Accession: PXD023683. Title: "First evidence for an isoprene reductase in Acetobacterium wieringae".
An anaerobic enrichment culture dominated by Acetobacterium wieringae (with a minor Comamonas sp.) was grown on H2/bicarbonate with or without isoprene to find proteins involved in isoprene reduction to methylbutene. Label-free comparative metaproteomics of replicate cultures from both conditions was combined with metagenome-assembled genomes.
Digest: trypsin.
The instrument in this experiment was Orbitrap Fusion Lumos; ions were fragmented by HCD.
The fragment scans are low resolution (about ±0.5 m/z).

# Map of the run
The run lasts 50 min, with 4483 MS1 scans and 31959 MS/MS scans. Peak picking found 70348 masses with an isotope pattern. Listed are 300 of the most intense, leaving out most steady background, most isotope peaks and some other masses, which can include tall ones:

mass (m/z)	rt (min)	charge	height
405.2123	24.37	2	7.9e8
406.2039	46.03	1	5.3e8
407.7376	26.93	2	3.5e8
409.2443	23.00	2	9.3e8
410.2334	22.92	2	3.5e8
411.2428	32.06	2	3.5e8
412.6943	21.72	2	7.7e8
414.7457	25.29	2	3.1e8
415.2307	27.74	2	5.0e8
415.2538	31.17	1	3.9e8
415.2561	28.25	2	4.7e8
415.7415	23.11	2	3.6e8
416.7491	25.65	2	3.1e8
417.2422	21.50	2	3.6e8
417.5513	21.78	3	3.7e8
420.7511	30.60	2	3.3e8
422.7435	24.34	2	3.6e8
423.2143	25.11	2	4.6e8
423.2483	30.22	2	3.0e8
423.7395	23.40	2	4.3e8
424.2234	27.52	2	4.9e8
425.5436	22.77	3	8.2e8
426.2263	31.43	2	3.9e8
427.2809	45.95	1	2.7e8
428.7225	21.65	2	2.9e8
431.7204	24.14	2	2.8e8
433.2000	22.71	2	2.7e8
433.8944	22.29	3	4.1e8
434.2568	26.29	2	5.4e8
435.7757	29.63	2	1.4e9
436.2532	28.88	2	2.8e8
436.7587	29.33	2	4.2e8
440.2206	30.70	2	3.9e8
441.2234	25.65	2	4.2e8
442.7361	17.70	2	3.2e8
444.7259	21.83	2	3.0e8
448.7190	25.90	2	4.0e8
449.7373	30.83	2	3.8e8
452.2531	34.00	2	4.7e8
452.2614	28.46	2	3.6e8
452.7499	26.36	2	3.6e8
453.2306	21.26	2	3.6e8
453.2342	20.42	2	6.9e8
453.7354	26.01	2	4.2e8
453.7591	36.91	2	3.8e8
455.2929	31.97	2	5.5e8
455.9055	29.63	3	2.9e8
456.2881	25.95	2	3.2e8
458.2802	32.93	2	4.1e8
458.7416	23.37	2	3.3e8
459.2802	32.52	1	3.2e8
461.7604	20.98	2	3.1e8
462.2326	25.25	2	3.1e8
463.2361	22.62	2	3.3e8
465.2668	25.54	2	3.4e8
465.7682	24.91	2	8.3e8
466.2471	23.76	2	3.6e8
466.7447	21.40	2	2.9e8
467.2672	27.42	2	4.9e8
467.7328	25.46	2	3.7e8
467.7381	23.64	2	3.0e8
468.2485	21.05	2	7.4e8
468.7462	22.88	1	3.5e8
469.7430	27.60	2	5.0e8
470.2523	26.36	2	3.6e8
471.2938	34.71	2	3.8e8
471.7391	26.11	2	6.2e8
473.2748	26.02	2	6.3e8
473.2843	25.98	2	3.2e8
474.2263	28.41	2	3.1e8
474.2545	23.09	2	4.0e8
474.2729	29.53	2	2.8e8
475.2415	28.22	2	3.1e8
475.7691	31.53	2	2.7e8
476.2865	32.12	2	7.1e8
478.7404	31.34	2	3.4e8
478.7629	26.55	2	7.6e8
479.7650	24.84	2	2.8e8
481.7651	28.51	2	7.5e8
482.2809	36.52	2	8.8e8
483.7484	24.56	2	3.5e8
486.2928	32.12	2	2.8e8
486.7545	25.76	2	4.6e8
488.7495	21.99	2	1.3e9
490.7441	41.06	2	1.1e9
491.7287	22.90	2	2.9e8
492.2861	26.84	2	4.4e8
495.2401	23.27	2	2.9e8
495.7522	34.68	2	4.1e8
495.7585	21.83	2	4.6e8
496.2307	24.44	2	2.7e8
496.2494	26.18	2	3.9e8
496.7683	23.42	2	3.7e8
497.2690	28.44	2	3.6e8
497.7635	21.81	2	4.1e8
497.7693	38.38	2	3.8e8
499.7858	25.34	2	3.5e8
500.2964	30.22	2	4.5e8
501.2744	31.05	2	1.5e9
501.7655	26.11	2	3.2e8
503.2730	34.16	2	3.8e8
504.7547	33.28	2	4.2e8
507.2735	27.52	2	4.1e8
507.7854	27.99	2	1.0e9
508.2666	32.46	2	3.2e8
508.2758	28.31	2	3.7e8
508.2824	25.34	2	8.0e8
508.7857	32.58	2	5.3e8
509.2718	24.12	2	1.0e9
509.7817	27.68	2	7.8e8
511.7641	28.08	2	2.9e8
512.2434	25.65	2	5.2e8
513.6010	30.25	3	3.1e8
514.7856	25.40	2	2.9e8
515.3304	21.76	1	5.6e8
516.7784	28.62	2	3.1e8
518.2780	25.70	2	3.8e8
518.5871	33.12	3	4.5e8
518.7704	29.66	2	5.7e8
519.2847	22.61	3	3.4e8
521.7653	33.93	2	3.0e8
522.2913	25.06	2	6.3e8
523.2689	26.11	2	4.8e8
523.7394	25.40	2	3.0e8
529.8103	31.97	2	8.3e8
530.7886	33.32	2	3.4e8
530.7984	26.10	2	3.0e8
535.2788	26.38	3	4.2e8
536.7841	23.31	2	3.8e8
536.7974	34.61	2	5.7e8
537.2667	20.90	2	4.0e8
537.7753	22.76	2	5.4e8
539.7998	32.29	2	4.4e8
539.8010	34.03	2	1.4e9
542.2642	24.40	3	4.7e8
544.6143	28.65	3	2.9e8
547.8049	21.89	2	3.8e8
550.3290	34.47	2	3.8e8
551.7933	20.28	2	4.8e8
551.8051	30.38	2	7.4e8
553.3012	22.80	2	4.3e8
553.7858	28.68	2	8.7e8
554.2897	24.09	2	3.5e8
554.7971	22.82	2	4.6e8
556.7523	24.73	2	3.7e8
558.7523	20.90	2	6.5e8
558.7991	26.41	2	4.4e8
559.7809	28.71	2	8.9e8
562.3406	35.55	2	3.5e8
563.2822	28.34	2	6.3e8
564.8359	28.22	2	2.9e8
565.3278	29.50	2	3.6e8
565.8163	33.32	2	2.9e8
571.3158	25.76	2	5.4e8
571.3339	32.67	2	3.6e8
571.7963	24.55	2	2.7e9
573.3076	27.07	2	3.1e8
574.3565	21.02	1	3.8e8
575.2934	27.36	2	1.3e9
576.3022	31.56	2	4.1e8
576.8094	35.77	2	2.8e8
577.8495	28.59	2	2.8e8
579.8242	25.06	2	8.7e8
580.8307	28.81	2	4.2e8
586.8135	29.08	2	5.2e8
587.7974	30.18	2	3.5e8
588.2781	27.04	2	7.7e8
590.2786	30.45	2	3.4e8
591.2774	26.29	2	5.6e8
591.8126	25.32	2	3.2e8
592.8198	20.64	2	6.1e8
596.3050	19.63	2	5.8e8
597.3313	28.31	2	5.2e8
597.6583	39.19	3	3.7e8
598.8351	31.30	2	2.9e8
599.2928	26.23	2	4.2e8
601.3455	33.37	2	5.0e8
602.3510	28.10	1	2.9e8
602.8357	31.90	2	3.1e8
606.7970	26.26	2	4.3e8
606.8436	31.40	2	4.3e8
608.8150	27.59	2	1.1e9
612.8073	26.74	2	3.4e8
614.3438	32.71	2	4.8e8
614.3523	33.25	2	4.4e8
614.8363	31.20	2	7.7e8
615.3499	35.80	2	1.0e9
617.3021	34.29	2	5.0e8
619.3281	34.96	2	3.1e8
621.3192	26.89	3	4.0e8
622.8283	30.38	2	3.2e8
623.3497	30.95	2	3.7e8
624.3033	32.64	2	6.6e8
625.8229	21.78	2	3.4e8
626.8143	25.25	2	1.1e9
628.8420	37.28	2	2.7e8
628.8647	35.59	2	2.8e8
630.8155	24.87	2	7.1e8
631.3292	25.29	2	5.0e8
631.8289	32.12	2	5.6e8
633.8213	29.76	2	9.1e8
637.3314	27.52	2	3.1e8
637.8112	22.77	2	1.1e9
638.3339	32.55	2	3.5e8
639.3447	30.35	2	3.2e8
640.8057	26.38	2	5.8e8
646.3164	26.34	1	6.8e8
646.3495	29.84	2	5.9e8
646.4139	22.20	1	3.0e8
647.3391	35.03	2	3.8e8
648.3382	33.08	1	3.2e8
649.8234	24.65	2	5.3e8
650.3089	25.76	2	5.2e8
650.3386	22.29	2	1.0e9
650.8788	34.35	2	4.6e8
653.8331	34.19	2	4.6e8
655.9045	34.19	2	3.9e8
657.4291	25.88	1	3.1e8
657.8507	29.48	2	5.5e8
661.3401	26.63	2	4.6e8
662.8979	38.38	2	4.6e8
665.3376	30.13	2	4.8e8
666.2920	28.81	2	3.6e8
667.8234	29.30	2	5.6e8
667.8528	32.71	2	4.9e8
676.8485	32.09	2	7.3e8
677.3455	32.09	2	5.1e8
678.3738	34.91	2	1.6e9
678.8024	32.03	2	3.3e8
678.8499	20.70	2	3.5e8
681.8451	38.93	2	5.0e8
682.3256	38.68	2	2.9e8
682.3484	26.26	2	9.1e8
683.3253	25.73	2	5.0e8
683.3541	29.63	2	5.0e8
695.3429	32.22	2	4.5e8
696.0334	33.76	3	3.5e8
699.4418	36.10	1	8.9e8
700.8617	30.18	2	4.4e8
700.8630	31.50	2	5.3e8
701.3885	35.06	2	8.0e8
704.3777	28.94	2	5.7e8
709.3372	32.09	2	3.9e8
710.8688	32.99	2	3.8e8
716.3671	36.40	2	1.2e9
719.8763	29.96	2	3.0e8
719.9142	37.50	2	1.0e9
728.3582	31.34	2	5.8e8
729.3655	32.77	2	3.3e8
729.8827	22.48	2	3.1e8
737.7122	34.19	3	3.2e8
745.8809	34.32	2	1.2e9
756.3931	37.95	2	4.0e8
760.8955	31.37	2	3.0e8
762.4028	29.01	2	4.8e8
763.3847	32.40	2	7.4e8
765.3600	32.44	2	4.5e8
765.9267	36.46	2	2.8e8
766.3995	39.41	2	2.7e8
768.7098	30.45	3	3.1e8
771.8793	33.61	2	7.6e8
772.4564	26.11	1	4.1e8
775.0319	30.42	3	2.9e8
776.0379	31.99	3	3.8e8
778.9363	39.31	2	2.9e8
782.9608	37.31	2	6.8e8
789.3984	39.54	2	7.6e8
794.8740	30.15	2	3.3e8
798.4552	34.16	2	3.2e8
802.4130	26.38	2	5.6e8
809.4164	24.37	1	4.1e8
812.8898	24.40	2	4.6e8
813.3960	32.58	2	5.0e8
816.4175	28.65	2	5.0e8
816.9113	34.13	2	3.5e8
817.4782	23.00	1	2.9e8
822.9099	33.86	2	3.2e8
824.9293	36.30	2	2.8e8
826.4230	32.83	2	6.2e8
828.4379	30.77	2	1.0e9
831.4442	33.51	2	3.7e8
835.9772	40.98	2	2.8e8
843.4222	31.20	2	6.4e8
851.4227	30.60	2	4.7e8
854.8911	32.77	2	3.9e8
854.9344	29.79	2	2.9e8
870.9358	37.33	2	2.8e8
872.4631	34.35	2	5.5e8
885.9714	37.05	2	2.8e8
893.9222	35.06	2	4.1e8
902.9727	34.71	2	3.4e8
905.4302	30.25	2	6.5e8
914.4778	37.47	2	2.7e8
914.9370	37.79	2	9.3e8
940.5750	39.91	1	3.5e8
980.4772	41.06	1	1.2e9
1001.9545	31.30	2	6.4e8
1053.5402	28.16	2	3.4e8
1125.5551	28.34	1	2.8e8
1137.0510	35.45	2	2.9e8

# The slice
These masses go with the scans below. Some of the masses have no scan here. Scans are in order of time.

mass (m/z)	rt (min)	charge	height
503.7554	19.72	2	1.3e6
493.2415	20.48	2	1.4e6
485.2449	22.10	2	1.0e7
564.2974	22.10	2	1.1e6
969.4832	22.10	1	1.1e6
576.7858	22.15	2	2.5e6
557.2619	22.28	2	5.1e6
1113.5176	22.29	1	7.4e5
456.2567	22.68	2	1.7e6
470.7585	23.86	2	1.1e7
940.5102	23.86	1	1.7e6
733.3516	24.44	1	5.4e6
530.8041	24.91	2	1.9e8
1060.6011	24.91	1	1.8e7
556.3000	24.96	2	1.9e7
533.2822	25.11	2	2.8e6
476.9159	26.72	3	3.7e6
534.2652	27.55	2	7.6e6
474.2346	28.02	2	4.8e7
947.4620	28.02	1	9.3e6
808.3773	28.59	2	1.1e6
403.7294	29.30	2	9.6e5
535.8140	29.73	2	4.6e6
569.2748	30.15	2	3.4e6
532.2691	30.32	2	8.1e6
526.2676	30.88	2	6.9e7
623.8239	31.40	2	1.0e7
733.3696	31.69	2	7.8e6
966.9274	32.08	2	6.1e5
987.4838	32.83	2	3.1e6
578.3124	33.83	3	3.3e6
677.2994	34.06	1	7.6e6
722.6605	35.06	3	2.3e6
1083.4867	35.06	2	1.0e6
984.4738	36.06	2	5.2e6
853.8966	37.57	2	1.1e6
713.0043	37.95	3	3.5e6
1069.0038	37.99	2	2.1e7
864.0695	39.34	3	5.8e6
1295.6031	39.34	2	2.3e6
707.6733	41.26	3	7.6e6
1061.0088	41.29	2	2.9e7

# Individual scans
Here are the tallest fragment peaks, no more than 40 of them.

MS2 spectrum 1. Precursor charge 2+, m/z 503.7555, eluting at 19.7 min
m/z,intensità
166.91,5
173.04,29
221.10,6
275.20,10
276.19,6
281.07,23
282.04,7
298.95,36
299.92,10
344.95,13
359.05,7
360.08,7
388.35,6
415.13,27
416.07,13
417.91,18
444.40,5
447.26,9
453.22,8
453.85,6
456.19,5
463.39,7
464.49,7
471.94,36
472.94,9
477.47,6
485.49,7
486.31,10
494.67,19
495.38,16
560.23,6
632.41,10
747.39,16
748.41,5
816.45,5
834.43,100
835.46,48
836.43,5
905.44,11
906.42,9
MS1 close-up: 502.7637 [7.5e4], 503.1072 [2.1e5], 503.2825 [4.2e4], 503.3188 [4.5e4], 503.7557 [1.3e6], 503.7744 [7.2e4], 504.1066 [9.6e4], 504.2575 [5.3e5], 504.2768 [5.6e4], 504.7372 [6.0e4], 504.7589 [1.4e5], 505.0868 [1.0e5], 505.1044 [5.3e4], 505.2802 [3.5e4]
Possible sequences:
- TASDDEIKK (very strong)
Fragment matches: 173.04 b(2), 275.20 y(2), 388.35 y(3), 417.91 y(7)²⁺, 444.40 y(8)-H2O²⁺, 453.22 y(8)²⁺, 494.67 precursor-H2O²⁺, 632.41 y(5), 747.39 y(6), 748.41 y(6) 13C, 816.45 y(7)-H2O, 834.43 y(7), 835.46 y(7) 13C, 905.44 y(8)

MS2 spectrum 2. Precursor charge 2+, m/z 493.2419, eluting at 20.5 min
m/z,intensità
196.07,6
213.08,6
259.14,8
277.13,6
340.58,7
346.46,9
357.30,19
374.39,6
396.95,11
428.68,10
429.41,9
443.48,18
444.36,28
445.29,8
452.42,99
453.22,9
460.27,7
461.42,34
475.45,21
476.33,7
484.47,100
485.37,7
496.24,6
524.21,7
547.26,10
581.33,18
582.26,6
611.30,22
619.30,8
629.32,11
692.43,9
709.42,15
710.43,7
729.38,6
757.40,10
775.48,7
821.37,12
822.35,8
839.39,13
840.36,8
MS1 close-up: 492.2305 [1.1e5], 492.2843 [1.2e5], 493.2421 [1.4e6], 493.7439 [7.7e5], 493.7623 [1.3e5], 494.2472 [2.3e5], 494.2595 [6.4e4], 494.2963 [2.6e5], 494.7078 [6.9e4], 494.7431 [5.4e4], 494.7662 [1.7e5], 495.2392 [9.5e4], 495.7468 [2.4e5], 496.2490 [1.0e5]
Possible sequences:
- EM(+15.99)QHSPIK (very strong)
Fragment matches: 259.14 b(2)-H2O, 277.13 b(2), 346.46 y(6)-H2O²⁺, 357.30 y(3), 428.68 y(7)²⁺, 444.36 y(4), 445.29 y(4) 13C, 484.47 precursor-H2O²⁺, 524.21 b(4)-H2O, 581.33 y(5), 582.26 y(5) 13C, 611.30 b(5)-H2O, 629.32 b(5), 692.43 y(6)-NH3, 709.42 y(6), 710.43 y(6) 13C, 821.37 b(7)-H2O, 839.39 b(7), 840.36 b(7) 13C

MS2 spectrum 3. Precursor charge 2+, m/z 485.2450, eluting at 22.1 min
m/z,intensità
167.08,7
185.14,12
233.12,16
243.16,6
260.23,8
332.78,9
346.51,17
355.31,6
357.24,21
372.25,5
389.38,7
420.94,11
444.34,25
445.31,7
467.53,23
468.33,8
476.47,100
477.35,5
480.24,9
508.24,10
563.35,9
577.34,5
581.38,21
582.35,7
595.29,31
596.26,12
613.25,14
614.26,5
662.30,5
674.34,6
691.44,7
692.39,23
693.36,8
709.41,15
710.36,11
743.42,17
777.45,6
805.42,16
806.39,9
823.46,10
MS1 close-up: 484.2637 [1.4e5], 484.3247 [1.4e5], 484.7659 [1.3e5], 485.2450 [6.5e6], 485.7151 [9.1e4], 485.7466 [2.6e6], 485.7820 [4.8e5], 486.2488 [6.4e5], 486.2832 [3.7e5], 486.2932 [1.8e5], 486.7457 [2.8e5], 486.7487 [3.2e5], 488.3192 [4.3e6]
Against scan 2, this peptide measures about 15.99 Da lighter. Recurring here: that scan's y(3), y(4), y(5) and y(6). Moved by the same mass, divided by the ion's charge: scan 2's b(5) to 613.25, b(7) to 823.46, y(7)²⁺ to 420.94.
Possible sequences:
- EMQHSPIK (very strong)
Fragment matches: 233.12 a(2), 260.23 y(2), 355.31 y(6)²⁺, 357.24 y(3), 372.25 b(3)-NH3, 420.94 y(7)²⁺, 444.34 y(4), 445.31 y(4) 13C, 476.47 precursor-H2O²⁺, 508.24 b(4)-H2O, 563.35 y(5)-H2O, 581.38 y(5), 582.35 y(5) 13C, 595.29 b(5)-H2O, 613.25 b(5), 614.26 b(5) 13C, 691.44 y(6)-H2O, 692.39 y(6)-NH3 or b(6)-H2O, 709.41 y(6), 710.36 b(6), 805.42 b(7)-H2O, 823.46 b(7)

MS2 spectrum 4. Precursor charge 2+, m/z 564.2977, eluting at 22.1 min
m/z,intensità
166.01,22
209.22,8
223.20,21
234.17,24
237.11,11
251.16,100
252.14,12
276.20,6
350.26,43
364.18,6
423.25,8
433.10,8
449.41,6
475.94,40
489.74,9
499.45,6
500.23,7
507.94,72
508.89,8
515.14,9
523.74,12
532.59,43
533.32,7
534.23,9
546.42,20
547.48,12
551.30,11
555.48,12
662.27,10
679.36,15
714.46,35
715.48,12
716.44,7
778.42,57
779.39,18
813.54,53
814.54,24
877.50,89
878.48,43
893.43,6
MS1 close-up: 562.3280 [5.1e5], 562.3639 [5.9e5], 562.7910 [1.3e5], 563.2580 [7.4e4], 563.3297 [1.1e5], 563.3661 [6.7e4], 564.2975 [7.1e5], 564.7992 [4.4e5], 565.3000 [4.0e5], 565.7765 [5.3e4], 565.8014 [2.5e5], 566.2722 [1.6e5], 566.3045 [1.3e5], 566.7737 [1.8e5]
Possible sequences:
- LHVVQQM(+15.99)EK (very strong)
Fragment matches: 223.20 a(2), 234.17 b(2)-NH3, 251.16 b(2), 276.20 y(2), 350.26 b(3), 423.25 y(3), 449.41 b(4), 507.94 y(8)²⁺, 533.32 y(4)-H2O, 534.23 y(4)-NH3, 551.30 y(4), 555.48 precursor-H2O²⁺, 662.27 y(5)-NH3, 679.36 y(5), 778.42 y(6), 779.39 y(6) 13C, 877.50 y(7), 878.48 y(7) 13C

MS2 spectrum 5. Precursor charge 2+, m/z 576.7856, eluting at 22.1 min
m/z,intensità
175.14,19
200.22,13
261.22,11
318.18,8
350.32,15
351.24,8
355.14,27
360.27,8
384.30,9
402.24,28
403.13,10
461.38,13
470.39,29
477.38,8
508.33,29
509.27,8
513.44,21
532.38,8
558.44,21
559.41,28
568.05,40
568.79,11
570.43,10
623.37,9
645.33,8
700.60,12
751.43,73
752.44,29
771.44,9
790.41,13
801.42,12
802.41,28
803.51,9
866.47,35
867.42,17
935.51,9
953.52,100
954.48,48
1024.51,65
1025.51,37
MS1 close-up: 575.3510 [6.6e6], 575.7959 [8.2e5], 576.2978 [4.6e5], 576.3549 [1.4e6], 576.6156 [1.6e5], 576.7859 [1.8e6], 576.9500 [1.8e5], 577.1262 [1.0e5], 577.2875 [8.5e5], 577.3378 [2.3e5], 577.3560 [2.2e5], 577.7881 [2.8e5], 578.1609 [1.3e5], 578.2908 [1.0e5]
Possible sequences:
- KASN(+0.98)GADYVAR (very strong)
Fragment matches: 175.14 y(1), 200.22 b(2), 384.30 b(4)-H2O, 402.24 b(4), 403.13 b(4) 13C, 477.38 y(9)²⁺, 508.33 y(4), 509.27 y(4) 13C, 568.05 precursor-H2O²⁺, 623.37 y(5), 645.33 b(7), 751.43 y(7), 752.44 y(7) 13C, 790.41 b(8)-H2O, 866.47 y(8), 867.42 y(8) 13C, 935.51 y(9)-H2O, 953.52 y(9), 954.48 y(9) 13C, 1024.51 y(10), 1025.51 y(10) 13C

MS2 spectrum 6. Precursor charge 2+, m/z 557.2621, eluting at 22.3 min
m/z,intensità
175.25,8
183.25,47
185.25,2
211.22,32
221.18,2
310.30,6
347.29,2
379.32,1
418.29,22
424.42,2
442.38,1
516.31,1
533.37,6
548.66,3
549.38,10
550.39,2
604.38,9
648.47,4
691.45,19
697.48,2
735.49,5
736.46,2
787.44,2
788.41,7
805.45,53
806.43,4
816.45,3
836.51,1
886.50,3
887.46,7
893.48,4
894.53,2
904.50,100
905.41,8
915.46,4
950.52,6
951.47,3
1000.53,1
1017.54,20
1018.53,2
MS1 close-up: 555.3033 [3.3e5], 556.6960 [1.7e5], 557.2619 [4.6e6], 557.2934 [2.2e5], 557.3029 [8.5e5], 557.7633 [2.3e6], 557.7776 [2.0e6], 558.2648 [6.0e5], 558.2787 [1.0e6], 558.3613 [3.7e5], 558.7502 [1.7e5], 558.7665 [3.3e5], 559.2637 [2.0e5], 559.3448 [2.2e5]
Possible sequences:
- YGGTSVGSTER (very strong)
Fragment matches: 175.25 y(1), 221.18 b(2), 549.38 y(5), 550.39 y(5) 13C, 604.38 b(7)-H2O, 648.47 y(6), 691.45 b(8)-H2O, 735.49 y(7), 736.46 y(7) 13C, 893.48 y(9), 894.53 y(9) 13C, 950.52 y(10), 951.47 y(10) 13C

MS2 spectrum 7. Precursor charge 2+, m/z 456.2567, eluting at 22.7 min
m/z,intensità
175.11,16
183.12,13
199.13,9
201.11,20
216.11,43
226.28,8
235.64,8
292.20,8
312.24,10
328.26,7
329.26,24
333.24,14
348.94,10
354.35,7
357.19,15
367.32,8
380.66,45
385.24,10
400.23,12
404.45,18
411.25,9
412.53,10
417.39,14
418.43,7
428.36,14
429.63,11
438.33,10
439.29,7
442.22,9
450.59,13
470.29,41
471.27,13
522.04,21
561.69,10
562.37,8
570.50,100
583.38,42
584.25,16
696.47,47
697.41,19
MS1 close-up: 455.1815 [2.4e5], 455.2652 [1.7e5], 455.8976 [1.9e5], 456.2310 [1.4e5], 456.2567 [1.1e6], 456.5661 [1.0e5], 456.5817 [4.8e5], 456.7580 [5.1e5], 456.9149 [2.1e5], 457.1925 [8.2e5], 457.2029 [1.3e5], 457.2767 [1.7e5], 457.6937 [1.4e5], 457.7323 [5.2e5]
Possible sequences:
- SQLLHSAR (very strong)
Fragment matches: 175.11 y(1), 199.13 b(2)-NH3, 216.11 b(2), 235.64 y(4)²⁺, 292.20 y(5)²⁺, 312.24 b(3)-NH3, 329.26 b(3), 333.24 y(3), 348.94 y(6)²⁺, 442.22 b(4), 470.29 y(4), 471.27 y(4) 13C, 562.37 b(5)-NH3, 583.38 y(5), 584.25 y(5) 13C, 696.47 y(6), 697.41 y(6) 13C

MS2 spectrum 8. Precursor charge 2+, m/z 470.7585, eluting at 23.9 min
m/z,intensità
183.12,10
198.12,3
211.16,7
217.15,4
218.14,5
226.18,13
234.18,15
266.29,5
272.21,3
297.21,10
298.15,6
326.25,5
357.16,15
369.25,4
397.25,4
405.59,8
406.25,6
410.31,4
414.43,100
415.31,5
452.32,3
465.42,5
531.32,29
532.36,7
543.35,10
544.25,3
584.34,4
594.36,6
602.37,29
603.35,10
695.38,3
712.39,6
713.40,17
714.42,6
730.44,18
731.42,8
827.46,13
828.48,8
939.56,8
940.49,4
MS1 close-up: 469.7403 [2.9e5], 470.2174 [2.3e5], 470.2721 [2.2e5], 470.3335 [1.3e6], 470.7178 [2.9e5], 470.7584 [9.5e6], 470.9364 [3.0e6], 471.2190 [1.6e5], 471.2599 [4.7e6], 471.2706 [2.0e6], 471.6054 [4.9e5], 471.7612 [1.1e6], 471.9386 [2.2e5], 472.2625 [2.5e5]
Possible sequences:
- LPQAPAESK (very strong)
Fragment matches: 183.12 a(2), 211.16 b(2), 217.15 y(2)-NH3, 234.18 y(2), 266.29 y(5)²⁺, 410.31 b(4), 414.43 y(8)²⁺, 531.32 y(5), 532.36 y(5) 13C, 584.34 y(6)-H2O, 602.37 y(6), 603.35 y(6) 13C, 712.39 y(7)-H2O, 713.40 y(7)-NH3, 714.42 y(7)-NH3 13C, 730.44 y(7), 731.42 y(7) 13C, 827.46 y(8), 828.48 y(8) 13C

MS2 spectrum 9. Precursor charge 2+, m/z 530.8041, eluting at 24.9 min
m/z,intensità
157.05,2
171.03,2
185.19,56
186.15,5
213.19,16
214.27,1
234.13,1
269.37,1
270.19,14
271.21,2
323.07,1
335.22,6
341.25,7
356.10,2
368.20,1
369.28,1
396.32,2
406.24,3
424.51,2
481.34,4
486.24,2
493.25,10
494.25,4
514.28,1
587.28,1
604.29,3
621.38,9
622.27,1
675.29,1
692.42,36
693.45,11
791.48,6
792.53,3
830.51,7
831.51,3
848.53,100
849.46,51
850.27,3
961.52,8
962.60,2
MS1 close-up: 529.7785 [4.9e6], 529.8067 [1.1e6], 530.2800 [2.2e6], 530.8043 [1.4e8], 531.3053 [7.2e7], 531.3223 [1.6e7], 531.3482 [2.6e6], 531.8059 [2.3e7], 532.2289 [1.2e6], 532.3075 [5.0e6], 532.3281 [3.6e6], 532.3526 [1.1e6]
Possible sequences:
- VIGVAQSATSK (very strong)
Fragment matches: 185.19 a(2), 213.19 b(2), 234.13 y(2), 270.19 b(3), 335.22 y(3), 341.25 a(4), 369.28 b(4), 406.24 y(4), 481.34 y(10)²⁺, 493.25 y(5), 494.25 y(5) 13C, 604.29 y(6)-NH3, 621.38 y(6), 622.27 y(6) 13C, 692.42 y(7), 693.45 y(7) 13C, 791.48 y(8), 792.53 y(8) 13C, 830.51 y(9)-H2O, 848.53 y(9), 849.46 y(9) 13C, 961.52 y(10), 962.60 y(10) 13C

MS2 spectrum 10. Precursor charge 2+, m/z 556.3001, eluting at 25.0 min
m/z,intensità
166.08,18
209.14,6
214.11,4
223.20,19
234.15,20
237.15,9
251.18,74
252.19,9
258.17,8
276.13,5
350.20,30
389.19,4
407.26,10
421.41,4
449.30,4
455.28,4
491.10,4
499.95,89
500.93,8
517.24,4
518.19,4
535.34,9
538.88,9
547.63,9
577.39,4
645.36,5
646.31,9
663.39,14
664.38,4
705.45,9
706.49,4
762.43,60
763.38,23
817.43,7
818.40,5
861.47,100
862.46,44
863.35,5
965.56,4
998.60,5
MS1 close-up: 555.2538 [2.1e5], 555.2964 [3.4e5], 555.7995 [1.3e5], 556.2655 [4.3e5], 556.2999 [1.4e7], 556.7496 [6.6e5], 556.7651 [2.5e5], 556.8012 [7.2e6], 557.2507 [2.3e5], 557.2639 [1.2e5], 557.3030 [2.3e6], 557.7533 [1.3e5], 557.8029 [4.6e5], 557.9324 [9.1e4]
Compared with scan 4, the neutral mass is about 16.00 Da lighter. The peaks in common include scan 4's b(2), b(3), b(4) and y(2). Shifted by that mass: that scan's y(3) to 407.26, y(4) to 535.34, y(5) to 663.39, y(6) to 762.43, y(7) to 861.47.
Possible sequences:
- LHVVQQMEK (very strong)
Fragment matches: 223.20 a(2), 234.15 b(2)-NH3, 251.18 b(2), 258.17 y(2)-H2O, 276.13 y(2), 350.20 b(3), 389.19 y(3)-H2O, 407.26 y(3), 421.41 a(4), 449.30 b(4), 499.95 y(8)²⁺, 517.24 y(4)-H2O, 535.34 y(4), 547.63 precursor-H2O²⁺, 577.39 b(5), 645.36 y(5)-H2O, 646.31 y(5)-NH3, 663.39 y(5), 664.38 y(5) 13C, 705.45 b(6), 706.49 b(6) 13C, 762.43 y(6), 763.38 y(6) 13C, 861.47 y(7), 862.46 y(7) 13C, 965.56 b(8), 998.60 y(8)

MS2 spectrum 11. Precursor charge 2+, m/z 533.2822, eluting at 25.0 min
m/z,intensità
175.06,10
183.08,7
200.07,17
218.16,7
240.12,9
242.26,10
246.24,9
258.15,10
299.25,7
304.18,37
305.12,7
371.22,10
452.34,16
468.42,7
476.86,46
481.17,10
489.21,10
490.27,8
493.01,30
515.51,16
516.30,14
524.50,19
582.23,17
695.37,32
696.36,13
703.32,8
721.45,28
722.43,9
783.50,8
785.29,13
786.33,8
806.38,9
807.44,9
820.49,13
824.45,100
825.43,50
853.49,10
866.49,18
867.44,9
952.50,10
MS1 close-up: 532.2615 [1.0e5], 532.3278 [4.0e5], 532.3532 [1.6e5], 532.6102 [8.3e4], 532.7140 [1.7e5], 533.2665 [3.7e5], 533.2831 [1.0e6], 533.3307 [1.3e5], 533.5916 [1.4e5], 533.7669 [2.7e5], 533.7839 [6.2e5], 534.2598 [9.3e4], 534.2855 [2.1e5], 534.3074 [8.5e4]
Possible sequences:
- IKELYDER (very strong)
Fragment matches: 175.06 y(1), 242.26 b(2), 304.18 y(2), 371.22 b(3), 476.86 y(7)²⁺, 524.50 precursor-H2O²⁺, 582.23 y(4), 695.37 y(5), 696.36 y(5) 13C, 806.38 y(6)-H2O, 824.45 y(6), 825.43 y(6) 13C, 952.50 y(7)

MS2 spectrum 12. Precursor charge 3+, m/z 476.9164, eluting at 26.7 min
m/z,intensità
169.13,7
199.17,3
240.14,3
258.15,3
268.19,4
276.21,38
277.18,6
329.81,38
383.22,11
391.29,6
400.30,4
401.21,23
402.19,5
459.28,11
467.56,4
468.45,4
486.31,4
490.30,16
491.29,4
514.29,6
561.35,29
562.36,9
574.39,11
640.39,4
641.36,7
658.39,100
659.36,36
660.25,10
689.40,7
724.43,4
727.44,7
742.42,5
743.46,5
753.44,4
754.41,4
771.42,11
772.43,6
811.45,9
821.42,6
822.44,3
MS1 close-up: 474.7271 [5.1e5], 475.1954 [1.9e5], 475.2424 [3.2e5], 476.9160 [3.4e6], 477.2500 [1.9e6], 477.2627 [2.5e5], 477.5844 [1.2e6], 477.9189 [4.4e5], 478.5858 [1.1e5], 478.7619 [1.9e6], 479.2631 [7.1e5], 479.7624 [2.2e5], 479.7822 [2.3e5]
Possible sequences:
- KEPSTDIPAVDTR (very strong)
Fragment matches: 240.14 b(2)-H2O, 276.21 y(2), 329.81 b(6)²⁺ or y(6)²⁺, 391.29 y(3), 490.30 y(4), 491.29 y(4) 13C, 561.35 y(5), 562.36 y(5) 13C, 658.39 y(6), 659.36 y(6) 13C, 771.42 b(7) or y(7)

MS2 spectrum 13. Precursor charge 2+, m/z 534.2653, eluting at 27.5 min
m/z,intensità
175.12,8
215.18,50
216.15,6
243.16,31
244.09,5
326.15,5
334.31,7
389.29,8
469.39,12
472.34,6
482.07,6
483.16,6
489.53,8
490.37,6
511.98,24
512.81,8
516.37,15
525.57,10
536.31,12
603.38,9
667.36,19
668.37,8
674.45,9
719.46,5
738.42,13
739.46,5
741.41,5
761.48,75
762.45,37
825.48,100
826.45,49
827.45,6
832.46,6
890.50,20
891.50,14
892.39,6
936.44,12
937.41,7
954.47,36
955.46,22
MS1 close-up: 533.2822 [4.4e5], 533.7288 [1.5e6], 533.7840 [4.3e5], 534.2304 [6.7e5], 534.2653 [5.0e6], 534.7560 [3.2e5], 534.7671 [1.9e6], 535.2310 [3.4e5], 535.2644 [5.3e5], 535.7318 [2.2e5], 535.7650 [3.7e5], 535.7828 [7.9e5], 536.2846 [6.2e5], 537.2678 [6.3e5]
Possible sequences:
- IESAMM(+15.99)TIR (strong)
- IESAM(+15.99)MTIR (very weak)
Fragment matches (top candidate): 175.12 y(1), 215.18 a(2), 243.16 b(2), 334.31 y(5)²⁺, 389.29 y(3), 525.57 precursor-H2O²⁺, 536.31 y(4), 667.36 y(5), 668.37 y(5) 13C, 738.42 y(6), 739.46 y(6) 13C, 825.48 y(7), 826.45 y(7) 13C, 936.44 y(8)-H2O, 954.47 y(8), 955.46 y(8) 13C

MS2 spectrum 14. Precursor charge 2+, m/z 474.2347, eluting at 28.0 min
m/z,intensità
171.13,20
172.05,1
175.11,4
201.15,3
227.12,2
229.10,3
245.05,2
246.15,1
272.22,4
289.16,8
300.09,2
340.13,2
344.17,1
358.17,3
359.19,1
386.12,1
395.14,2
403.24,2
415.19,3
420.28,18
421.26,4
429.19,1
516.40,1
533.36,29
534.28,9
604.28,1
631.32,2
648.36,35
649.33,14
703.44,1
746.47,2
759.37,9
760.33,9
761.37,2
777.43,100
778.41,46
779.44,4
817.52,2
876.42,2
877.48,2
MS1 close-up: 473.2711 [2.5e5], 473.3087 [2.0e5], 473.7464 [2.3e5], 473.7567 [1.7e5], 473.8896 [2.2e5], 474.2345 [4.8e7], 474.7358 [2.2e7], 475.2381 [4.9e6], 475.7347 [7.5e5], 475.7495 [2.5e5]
Possible sequences:
- AVEDLMNR (very strong)
Fragment matches: 171.13 b(2), 175.11 y(1), 289.16 y(2), 300.09 b(3), 403.24 y(3)-NH3, 415.19 b(4), 420.28 y(3), 421.26 y(3) 13C, 533.36 y(4), 534.28 y(4) 13C, 648.36 y(5), 649.33 y(5) 13C, 759.37 y(6)-H2O, 760.33 y(6)-NH3, 761.37 y(6)-NH3 13C, 777.43 y(6), 778.41 y(6) 13C, 876.42 y(7)

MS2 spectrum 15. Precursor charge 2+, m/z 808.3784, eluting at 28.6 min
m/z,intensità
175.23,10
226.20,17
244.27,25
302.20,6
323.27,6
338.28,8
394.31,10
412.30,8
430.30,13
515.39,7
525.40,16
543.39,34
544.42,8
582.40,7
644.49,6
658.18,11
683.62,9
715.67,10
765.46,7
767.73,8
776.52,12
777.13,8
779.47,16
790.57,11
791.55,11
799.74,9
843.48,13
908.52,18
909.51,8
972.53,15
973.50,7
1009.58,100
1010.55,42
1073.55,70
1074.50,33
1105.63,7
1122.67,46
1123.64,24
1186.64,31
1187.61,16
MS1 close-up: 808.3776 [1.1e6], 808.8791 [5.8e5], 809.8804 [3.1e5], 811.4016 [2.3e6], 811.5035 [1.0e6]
Possible sequences:
- ADDKITENM(+15.99)MLYR (moderate)
- ADDKITENMM(+15.99)LYR (very weak)
Fragment matches (top candidate): 175.23 y(1), 302.20 b(3), 338.28 y(2), 412.30 b(4)-H2O, 430.30 b(4), 515.39 a(5), 525.40 b(5)-H2O, 543.39 b(5), 544.42 b(5) 13C, 582.40 y(4), 644.49 b(6), 658.18 y(10)²⁺, 715.67 y(11)²⁺, 799.74 precursor-H2O²⁺, 843.48 y(6), 972.53 y(7), 973.50 y(7) 13C, 1073.55 y(8), 1074.50 y(8) 13C, 1186.64 y(9), 1187.61 y(9) 13C

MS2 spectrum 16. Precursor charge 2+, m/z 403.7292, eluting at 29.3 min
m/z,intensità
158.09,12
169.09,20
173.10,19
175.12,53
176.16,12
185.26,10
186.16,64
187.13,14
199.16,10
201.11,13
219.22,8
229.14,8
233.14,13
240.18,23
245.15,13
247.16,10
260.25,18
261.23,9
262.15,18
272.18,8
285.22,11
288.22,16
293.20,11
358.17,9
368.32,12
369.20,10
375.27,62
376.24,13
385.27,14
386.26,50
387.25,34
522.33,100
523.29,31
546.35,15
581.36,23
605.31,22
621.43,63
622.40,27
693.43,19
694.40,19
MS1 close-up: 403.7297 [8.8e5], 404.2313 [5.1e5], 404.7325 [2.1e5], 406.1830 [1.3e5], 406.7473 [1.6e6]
Possible sequences:
- ANVFLSR (very strong)
Fragment matches: 158.09 a(2) or y(1)-NH3, 169.09 b(2)-NH3, 175.12 y(1), 186.16 b(2), 245.15 y(2)-NH3, 262.15 y(2), 285.22 b(3), 368.32 y(6)²⁺, 375.27 y(3), 376.24 y(3) 13C, 522.33 y(4), 523.29 y(4) 13C, 621.43 y(5), 622.40 y(5) 13C

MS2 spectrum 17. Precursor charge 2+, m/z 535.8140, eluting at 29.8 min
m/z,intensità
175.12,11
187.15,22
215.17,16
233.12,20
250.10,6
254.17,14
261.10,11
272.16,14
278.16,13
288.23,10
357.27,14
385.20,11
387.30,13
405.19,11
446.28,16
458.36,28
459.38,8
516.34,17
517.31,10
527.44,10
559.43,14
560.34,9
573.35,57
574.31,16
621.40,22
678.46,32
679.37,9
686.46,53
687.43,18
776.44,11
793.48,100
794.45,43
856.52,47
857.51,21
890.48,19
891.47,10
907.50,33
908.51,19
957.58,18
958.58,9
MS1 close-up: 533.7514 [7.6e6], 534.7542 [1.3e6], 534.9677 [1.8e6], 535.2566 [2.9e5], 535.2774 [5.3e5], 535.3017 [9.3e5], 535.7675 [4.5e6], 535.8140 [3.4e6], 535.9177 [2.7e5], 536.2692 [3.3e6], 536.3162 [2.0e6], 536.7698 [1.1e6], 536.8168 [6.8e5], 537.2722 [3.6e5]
Possible sequences:
- ITGILGPSGAGK (very strong)
Fragment matches: 187.15 a(2) or y(2)-NH3, 215.17 b(2), 254.17 b(3)-H2O, 272.16 b(3), 357.27 a(4), 385.20 b(4), 516.34 y(6), 573.35 y(7), 574.31 y(7) 13C, 686.46 y(8), 687.43 y(8) 13C, 856.52 y(10), 857.51 y(10) 13C, 957.58 y(11), 958.58 y(11) 13C

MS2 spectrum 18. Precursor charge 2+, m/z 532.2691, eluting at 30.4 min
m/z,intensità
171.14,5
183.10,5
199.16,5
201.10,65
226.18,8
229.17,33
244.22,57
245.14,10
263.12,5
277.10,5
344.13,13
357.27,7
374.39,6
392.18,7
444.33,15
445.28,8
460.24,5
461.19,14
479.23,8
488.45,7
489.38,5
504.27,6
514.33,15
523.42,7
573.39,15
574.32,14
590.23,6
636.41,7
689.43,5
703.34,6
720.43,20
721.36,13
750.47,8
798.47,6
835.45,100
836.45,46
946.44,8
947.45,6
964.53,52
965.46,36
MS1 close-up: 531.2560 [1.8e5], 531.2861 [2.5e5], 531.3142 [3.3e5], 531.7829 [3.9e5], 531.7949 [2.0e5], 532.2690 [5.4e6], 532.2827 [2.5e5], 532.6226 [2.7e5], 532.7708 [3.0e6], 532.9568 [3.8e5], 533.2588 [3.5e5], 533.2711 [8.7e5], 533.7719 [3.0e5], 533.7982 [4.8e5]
Possible sequences:
- VEDFESLPK (very strong)
Fragment matches: 201.10 a(2), 226.18 y(2)-H2O, 229.17 b(2), 244.22 y(2), 344.13 b(3), 357.27 y(3), 444.33 y(4), 523.42 precursor-H2O²⁺, 573.39 y(5), 689.43 b(6)-H2O, 703.34 y(6)-NH3, 720.43 y(6), 835.45 y(7), 836.45 y(7) 13C, 946.44 y(8)-H2O, 964.53 y(8), 965.46 y(8) 13C

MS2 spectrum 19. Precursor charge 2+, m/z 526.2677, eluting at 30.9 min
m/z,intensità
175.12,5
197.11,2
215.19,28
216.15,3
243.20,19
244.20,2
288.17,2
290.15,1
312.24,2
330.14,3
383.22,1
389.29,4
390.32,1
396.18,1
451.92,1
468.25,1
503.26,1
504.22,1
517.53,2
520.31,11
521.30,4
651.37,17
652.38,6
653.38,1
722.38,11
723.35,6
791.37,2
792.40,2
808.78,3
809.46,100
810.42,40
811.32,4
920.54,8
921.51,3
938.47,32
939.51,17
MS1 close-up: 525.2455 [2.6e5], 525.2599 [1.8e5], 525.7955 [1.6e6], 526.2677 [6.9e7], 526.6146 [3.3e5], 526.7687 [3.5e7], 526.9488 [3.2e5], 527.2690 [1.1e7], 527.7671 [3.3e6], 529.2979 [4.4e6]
Relative to scan 13, the neutral mass is about 16.00 Da lighter. Recurring here: that scan's b(2), y(1) and y(3). Shifted by that mass: that scan's y(4) to 520.31, y(5) to 651.37, y(6) to 722.38, y(7) to 809.46, y(8) to 938.47.
Possible sequences:
- IESAMMTIR (very strong)
Fragment matches: 175.12 y(1), 215.19 a(2), 243.20 b(2), 288.17 y(2), 312.24 b(3)-H2O, 330.14 b(3), 383.22 b(4)-H2O, 389.29 y(3), 517.53 precursor-H2O²⁺, 520.31 y(4), 521.30 y(4) 13C, 651.37 y(5), 652.38 y(5) 13C, 722.38 y(6), 723.35 y(6) 13C, 791.37 y(7)-H2O, 809.46 y(7), 810.42 y(7) 13C, 920.54 y(8)-H2O, 938.47 y(8), 939.51 y(8) 13C

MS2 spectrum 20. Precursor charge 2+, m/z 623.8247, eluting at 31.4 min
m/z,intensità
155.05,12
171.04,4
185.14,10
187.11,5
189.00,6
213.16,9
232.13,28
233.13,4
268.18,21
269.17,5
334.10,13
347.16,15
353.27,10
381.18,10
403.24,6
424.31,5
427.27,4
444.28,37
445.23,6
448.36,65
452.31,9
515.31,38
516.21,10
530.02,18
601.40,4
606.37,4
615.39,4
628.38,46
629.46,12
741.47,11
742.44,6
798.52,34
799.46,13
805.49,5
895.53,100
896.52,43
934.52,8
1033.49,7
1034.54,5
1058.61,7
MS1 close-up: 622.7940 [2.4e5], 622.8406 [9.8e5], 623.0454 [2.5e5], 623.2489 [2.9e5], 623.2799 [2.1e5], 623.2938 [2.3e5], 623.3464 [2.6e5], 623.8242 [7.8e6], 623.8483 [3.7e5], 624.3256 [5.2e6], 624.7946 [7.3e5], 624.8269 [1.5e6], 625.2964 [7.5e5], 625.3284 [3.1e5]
Possible sequences:
- STYPGLIAPN(+0.98)GR (very strong)
Fragment matches: 171.04 b(2)-H2O, 189.00 b(2), 232.13 y(2), 334.10 b(3)-H2O, 347.16 y(3), 427.27 y(4)-NH3, 444.28 y(4), 445.23 y(4) 13C, 448.36 y(9)²⁺, 515.31 y(5), 516.21 y(5) 13C, 530.02 y(10)²⁺, 601.40 b(6)-H2O, 628.38 y(6), 629.46 y(6) 13C, 741.47 y(7), 742.44 y(7) 13C, 798.52 y(8), 799.46 y(8) 13C, 895.53 y(9), 896.52 y(9) 13C, 1058.61 y(10)

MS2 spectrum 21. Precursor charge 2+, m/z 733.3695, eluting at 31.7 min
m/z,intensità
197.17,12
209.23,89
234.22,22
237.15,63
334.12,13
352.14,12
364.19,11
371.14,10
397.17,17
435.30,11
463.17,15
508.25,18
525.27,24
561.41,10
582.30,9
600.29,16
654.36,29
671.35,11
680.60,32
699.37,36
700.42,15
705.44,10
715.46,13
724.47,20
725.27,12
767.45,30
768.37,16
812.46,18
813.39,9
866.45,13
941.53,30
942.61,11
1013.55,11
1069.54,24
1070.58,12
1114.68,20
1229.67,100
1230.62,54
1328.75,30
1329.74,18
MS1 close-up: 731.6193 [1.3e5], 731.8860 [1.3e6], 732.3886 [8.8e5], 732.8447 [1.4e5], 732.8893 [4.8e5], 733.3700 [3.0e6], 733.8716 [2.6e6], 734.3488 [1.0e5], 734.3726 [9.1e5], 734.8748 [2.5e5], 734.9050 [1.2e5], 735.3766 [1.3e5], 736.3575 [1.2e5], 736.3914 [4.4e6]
Possible sequences:
- HVDTFVLEQYSK (very strong)
Fragment matches: 209.23 a(2), 234.22 y(2), 237.15 b(2), 334.12 b(3)-H2O, 352.14 b(3), 397.17 y(3), 435.30 b(4)-H2O, 508.25 y(4)-NH3, 525.27 y(4), 582.30 b(5)-H2O, 600.29 b(5), 654.36 y(5), 671.35 a(6), 699.37 b(6), 700.42 b(6) 13C, 724.47 precursor-H2O²⁺, 767.45 y(6), 768.37 y(6) 13C, 812.46 b(7), 813.39 b(7) 13C, 866.45 y(7), 941.53 b(8), 942.61 b(8) 13C, 1013.55 y(8), 1069.54 b(9), 1070.58 b(9) 13C, 1114.68 y(9), 1229.67 y(10), 1230.62 y(10) 13C, 1328.75 y(11), 1329.74 y(11) 13C

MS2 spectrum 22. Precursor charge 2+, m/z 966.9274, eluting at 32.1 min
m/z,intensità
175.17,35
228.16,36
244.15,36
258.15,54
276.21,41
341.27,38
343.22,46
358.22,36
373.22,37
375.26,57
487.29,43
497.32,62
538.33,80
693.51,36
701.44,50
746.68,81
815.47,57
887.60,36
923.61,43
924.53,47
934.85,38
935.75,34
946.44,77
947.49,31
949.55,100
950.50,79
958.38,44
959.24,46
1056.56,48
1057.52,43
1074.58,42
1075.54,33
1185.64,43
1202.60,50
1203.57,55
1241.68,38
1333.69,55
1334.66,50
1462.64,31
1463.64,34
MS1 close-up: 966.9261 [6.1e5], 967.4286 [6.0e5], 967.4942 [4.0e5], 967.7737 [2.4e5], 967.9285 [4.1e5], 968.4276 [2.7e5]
Possible sequences:
- INDQEMQQMNYYVEK (very strong)
Fragment matches: 228.16 b(2), 276.21 y(2), 343.22 b(3), 375.26 y(3), 538.33 y(4), 701.44 y(5), 815.47 y(6), 946.44 y(7), 947.49 y(7) 13C, 1074.58 y(8), 1075.54 y(8) 13C, 1202.60 y(9), 1333.69 y(10), 1334.66 y(10) 13C, 1462.64 y(11), 1463.64 y(11) 13C

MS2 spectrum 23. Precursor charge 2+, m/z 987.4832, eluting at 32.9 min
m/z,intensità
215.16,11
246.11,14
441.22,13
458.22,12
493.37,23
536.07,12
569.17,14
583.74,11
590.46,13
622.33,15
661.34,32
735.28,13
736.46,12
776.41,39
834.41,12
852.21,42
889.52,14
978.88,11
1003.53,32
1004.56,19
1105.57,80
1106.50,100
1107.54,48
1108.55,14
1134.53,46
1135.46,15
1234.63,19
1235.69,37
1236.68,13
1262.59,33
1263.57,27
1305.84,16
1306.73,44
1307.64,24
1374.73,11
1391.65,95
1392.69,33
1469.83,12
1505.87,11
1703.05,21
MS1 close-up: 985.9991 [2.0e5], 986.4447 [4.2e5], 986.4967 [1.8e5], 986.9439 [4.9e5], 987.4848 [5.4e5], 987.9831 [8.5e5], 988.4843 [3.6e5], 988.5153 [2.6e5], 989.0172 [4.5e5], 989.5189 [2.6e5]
Possible sequences:
- VTAPTIEQMNIDANTEAR (very strong)
Fragment matches: 246.11 y(2), 458.22 y(4)-H2O, 493.37 y(9)-H2O²⁺, 590.46 y(5), 661.34 y(6), 776.41 y(7), 852.21 y(15)²⁺, 889.52 y(8), 1003.53 y(9), 1004.56 y(9) 13C, 1134.53 y(10), 1135.46 y(10) 13C, 1262.59 y(11), 1263.57 y(11) 13C, 1391.65 y(12), 1392.69 y(12) 13C

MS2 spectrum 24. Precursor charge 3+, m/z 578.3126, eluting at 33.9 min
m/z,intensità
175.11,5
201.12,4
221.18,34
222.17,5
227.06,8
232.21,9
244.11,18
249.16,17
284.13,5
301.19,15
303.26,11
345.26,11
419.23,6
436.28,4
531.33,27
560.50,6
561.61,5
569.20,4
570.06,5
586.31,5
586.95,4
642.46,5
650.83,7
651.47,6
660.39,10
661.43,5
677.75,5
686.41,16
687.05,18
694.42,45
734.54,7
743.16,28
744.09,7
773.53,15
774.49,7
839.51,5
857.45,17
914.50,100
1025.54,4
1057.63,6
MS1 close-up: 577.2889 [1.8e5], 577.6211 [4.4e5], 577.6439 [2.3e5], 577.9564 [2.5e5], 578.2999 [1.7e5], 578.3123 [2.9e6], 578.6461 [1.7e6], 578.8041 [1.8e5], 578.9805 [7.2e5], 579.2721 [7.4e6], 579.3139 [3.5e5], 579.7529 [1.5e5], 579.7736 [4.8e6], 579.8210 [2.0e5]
Possible sequences:
- TFIAENGNILEIDKR (very strong)
Fragment matches: 175.11 y(1), 221.18 a(2), 249.16 b(2), 303.26 y(2), 531.33 y(4), 586.31 y(10)²⁺, 650.83 y(11)²⁺, 660.39 y(5), 661.43 y(5) 13C, 686.41 y(12)²⁺, 743.16 y(13)²⁺, 773.53 y(6), 774.49 y(6) 13C, 1057.63 y(9)

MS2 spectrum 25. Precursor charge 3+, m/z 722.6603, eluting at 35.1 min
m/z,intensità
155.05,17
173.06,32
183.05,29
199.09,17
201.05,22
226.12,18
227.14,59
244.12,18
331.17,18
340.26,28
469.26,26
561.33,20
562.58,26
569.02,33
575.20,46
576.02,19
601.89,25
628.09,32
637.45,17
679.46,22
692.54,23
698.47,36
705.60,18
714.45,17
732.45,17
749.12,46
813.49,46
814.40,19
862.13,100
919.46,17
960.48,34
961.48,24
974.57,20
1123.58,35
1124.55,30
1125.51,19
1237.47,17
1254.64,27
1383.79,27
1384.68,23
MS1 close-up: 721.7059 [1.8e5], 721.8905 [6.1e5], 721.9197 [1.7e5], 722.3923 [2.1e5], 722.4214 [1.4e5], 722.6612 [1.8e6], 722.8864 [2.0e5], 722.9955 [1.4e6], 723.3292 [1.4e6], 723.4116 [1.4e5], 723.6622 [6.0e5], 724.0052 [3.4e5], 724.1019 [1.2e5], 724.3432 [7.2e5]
Possible sequences:
- EAENPELEMYFDHTEAIK (very strong)
Fragment matches: 173.06 a(2), 183.05 b(2)-H2O, 201.05 b(2), 331.17 y(3), 561.33 y(5), 562.58 y(9)²⁺, 575.20 y(14)³⁺, 628.09 y(10)²⁺, 692.54 y(11)²⁺, 698.47 y(6), 749.12 y(12)²⁺, 813.49 y(7), 814.40 y(7) 13C, 862.13 y(14)²⁺, 960.48 y(8), 961.48 y(8) 13C, 974.57 y(16)-H2O²⁺, 1123.58 y(9), 1124.55 y(9) 13C, 1254.64 y(10), 1383.79 y(11), 1384.68 y(11) 13C

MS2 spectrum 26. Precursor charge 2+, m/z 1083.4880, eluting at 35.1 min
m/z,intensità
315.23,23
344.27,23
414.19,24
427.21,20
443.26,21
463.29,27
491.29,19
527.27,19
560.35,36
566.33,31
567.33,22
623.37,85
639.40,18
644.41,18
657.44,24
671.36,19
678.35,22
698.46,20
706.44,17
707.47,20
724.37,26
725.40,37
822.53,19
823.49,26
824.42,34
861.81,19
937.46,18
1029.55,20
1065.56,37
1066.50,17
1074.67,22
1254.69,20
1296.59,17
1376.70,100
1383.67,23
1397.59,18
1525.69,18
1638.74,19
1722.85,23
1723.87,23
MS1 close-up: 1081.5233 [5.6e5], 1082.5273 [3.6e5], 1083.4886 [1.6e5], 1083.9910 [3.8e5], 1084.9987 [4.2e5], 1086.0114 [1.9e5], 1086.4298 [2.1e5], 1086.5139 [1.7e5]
Same neutral mass as scan 25, at another charge and at about the same time. The peaks in common include that scan's y(6), y(10), y(11) and y(14)²⁺.
Possible sequences:
- EAENPELEMYFDHTEAIK (weak)
Fragment matches: 427.21 b(4)-NH3, 443.26 y(4)-NH3, 698.46 y(6), 861.81 y(14)²⁺, 1074.67 precursor-H2O²⁺, 1254.69 y(10), 1383.67 y(11), 1722.85 y(14), 1723.87 y(14) 13C

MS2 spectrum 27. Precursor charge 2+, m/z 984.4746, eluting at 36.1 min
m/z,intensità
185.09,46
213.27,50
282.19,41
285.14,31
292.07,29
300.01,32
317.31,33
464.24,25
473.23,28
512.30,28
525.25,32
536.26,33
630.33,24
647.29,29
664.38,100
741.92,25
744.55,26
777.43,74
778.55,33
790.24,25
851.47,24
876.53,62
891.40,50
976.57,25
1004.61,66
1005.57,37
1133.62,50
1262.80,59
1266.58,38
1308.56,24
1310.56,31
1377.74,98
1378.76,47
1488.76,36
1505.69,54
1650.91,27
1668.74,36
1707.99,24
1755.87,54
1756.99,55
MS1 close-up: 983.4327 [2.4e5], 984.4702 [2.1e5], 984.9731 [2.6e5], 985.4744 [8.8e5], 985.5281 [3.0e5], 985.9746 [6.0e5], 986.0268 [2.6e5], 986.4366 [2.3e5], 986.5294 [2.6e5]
Possible sequences:
- VISYQDEEQVIQTMER (very strong)
Fragment matches: 185.09 a(2), 213.27 b(2), 282.19 b(3)-H2O, 536.26 y(4), 647.29 y(5)-NH3, 664.38 y(5), 744.55 y(12)-H2O²⁺, 777.43 y(6), 778.55 y(6) 13C, 876.53 y(7), 1004.61 y(8), 1005.57 y(8) 13C, 1133.62 y(9), 1262.80 y(10), 1377.74 y(11), 1378.76 y(11) 13C, 1488.76 y(12)-NH3, 1505.69 y(12), 1650.91 y(13)-H2O, 1668.74 y(13), 1755.87 y(14), 1756.99 y(14) 13C

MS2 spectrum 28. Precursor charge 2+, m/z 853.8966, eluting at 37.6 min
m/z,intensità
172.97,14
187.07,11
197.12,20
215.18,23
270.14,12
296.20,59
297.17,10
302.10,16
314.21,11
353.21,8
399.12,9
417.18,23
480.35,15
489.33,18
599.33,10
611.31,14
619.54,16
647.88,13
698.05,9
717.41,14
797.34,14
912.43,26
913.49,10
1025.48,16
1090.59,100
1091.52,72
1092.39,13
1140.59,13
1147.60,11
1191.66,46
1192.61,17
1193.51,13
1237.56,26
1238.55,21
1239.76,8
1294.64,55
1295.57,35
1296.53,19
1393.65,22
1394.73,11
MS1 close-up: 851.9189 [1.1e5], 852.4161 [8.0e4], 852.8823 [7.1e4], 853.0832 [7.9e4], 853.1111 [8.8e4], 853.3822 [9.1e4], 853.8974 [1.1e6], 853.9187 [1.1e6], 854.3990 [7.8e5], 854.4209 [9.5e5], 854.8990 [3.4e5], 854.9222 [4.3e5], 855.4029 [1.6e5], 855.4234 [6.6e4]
Possible sequences:
- DGEDVTPFELDLSNR (very strong)
Fragment matches: 172.97 b(2), 302.10 b(3), 399.12 b(4)-H2O, 417.18 b(4), 489.33 y(4), 599.33 b(6)-H2O, 717.41 y(6), 1090.59 y(9), 1091.52 y(9) 13C, 1191.66 y(10), 1192.61 y(10) 13C

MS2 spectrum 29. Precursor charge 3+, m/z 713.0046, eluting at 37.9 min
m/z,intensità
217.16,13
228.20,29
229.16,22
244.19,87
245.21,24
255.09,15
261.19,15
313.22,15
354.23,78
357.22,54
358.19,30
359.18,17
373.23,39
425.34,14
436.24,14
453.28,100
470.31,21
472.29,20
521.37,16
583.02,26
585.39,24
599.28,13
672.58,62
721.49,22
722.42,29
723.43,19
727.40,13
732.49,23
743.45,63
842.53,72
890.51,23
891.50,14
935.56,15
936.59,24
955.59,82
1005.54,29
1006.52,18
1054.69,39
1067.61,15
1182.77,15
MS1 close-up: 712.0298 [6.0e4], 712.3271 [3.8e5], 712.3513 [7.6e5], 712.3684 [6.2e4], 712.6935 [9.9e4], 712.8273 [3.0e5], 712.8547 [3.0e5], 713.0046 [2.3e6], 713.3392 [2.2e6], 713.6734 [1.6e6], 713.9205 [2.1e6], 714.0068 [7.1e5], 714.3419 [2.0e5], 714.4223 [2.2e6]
Possible sequences:
- LNELEQM(+15.99)EEDGTFDLLPK (very strong)
Fragment matches: 228.20 b(2), 244.19 y(2), 357.22 b(3) or y(3), 453.28 b(4)-NH3, 470.31 b(4) or y(4), 585.39 y(5), 599.28 b(5), 727.40 b(6), 732.49 y(6), 890.51 y(8), 891.50 y(8) 13C, 955.59 y(16)²⁺, 1005.54 y(9), 1006.52 y(9) 13C

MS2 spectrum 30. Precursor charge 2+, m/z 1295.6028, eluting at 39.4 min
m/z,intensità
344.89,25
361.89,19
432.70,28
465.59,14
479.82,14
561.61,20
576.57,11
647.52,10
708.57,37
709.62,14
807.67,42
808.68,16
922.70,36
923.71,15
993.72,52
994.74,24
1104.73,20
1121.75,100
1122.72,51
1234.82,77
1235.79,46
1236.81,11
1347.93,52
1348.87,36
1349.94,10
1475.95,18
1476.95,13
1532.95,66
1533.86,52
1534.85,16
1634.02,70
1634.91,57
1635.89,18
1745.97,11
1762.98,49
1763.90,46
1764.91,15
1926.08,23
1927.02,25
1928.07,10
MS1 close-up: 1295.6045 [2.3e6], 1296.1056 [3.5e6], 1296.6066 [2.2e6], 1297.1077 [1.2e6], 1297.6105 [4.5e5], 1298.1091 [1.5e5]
Possible sequences:
- LDDYASYETGQLIQADVFEAGER (very strong)
Fragment matches: 561.61 y(5), 647.52 b(6)-H2O, 708.57 y(6), 709.62 y(6) 13C, 807.67 y(7), 808.68 y(7) 13C, 922.70 y(8), 923.71 y(8) 13C, 993.72 y(9), 994.74 y(9) 13C, 1104.73 y(10)-NH3, 1121.75 y(10), 1122.72 y(10) 13C, 1234.82 y(11), 1235.79 y(11) 13C, 1347.93 y(12), 1348.87 y(12) 13C, 1475.95 y(13), 1476.95 y(13) 13C, 1532.95 y(14), 1533.86 y(14) 13C, 1634.02 y(15), 1634.91 y(15) 13C, 1745.97 y(16)-NH3, 1762.98 y(16), 1763.90 y(16) 13C, 1926.08 y(17), 1927.02 y(17) 13C

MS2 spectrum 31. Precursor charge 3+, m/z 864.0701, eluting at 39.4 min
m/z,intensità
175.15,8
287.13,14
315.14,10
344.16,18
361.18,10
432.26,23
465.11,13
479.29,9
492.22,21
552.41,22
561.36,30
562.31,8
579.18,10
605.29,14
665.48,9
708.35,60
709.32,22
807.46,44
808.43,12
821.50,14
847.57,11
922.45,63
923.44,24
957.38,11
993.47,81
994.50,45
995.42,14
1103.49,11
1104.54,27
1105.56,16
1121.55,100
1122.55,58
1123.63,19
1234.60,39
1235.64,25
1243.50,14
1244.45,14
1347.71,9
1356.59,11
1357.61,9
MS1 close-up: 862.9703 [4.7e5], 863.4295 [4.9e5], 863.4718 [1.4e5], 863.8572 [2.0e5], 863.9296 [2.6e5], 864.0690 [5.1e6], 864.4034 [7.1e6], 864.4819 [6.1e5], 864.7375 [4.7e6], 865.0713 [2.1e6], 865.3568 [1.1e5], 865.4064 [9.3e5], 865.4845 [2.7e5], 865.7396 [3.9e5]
Same neutral mass as scan 30, in a different charge state and at about the same time. The peaks in common include scan 30's y(5), y(6), y(7), y(8), y(9), y(10), y(11) and y(12).
Possible sequences:
- LDDYASYETGQLIQADVFEAGER (very strong)
Fragment matches: 175.15 y(1), 287.13 y(2)-NH3, 344.16 b(3), 361.18 y(3), 432.26 y(4), 479.29 b(8)²⁺ or a(4), 561.36 y(5), 562.31 y(5) 13C, 665.48 y(12)-H2O²⁺ or b(6), 708.35 y(6), 709.32 y(6) 13C, 807.46 y(7), 808.43 y(7) 13C, 922.45 y(8), 923.44 y(8) 13C, 957.38 b(8), 993.47 y(9), 994.50 y(9) 13C, 1103.49 y(10)-H2O, 1104.54 y(10)-NH3, 1105.56 y(10)-NH3 13C, 1121.55 y(10), 1122.55 y(10) 13C, 1234.60 y(11), 1235.64 y(11) 13C, 1243.50 b(11), 1347.71 y(12), 1356.59 b(12), 1357.61 b(12) 13C

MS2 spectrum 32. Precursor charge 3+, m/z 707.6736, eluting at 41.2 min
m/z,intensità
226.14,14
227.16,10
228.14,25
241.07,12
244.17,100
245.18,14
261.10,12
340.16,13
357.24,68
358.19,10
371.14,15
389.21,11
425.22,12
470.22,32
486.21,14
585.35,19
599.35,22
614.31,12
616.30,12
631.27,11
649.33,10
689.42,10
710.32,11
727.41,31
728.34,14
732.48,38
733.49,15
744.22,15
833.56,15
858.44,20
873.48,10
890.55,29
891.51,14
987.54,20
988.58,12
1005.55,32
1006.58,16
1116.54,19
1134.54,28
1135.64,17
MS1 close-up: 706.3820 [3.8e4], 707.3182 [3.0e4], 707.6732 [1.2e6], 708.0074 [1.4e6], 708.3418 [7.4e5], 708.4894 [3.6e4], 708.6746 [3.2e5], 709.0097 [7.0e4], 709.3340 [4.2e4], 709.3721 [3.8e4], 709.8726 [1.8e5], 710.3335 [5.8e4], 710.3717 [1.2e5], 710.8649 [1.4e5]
Relative to scan 29, this peptide measures about 15.99 Da lighter. The peaks in common include that scan's b(2), b(5), b(6), y(2), y(5), y(6), y(8) and y(9).
Possible sequences:
- LNELEQMEEDGTFDLLPK (very strong)
Fragment matches: 226.14 y(2)-H2O, 228.14 b(2), 244.17 y(2), 340.16 b(3)-NH3, 357.24 y(3) or b(3), 470.22 b(4) or y(4), 585.35 y(5), 599.35 b(5), 616.30 b(10)²⁺, 710.32 b(6)-NH3, 727.41 b(6), 728.34 b(6) 13C, 732.48 y(6), 733.49 y(6) 13C, 833.56 y(7), 858.44 b(7), 873.48 y(8)-NH3, 890.55 y(8), 891.51 y(8) 13C, 987.54 b(8) or y(9)-H2O, 1005.55 y(9), 1006.58 y(9) 13C, 1116.54 b(9), 1134.54 y(10), 1135.64 y(10) 13C

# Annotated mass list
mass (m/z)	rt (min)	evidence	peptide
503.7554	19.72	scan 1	TASDDEIKK
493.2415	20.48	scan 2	EM(+15.99)QHSPIK
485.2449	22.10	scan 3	EMQHSPIK
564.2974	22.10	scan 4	LHVVQQM(+15.99)EK
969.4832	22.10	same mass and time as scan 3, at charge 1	EMQHSPIK
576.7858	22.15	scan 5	KASN(+0.98)GADYVAR
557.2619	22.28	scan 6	YGGTSVGSTER
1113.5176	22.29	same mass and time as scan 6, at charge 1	YGGTSVGSTER
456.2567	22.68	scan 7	SQLLHSAR
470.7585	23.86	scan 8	LPQAPAESK
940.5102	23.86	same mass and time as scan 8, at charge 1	LPQAPAESK
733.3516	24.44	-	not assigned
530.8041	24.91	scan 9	VIGVAQSATSK
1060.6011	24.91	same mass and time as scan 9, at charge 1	VIGVAQSATSK
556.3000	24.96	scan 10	LHVVQQMEK
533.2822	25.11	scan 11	IKELYDER
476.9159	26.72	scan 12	KEPSTDIPAVDTR
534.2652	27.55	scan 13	IESAMM(+15.99)TIR (site uncertain)
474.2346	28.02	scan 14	AVEDLMNR
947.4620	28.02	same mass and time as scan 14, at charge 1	AVEDLMNR
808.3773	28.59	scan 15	ADDKITENM(+15.99)MLYR (site uncertain)
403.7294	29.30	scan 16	ANVFLSR
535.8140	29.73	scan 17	ITGILGPSGAGK
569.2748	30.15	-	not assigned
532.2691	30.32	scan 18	VEDFESLPK
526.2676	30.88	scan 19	IESAMMTIR
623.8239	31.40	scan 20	STYPGLIAPN(+0.98)GR
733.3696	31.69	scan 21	HVDTFVLEQYSK
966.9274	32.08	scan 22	INDQEMQQMNYYVEK
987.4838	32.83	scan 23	VTAPTIEQMNIDANTEAR
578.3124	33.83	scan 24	TFIAENGNILEIDKR
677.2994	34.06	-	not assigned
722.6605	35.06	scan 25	EAENPELEMYFDHTEAIK
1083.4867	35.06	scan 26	EAENPELEMYFDHTEAIK (uncertain)
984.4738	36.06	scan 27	VISYQDEEQVIQTMER
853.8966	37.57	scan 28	DGEDVTPFELDLSNR
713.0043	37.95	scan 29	LNELEQM(+15.99)EEDGTFDLLPK
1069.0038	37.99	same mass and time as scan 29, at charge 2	LNELEQM(+15.99)EEDGTFDLLPK
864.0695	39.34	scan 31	LDDYASYETGQLIQADVFEAGER
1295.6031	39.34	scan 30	LDDYASYETGQLIQADVFEAGER
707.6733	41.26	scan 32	LNELEQMEEDGTFDLLPK
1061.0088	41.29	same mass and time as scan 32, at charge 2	LNELEQMEEDGTFDLLPK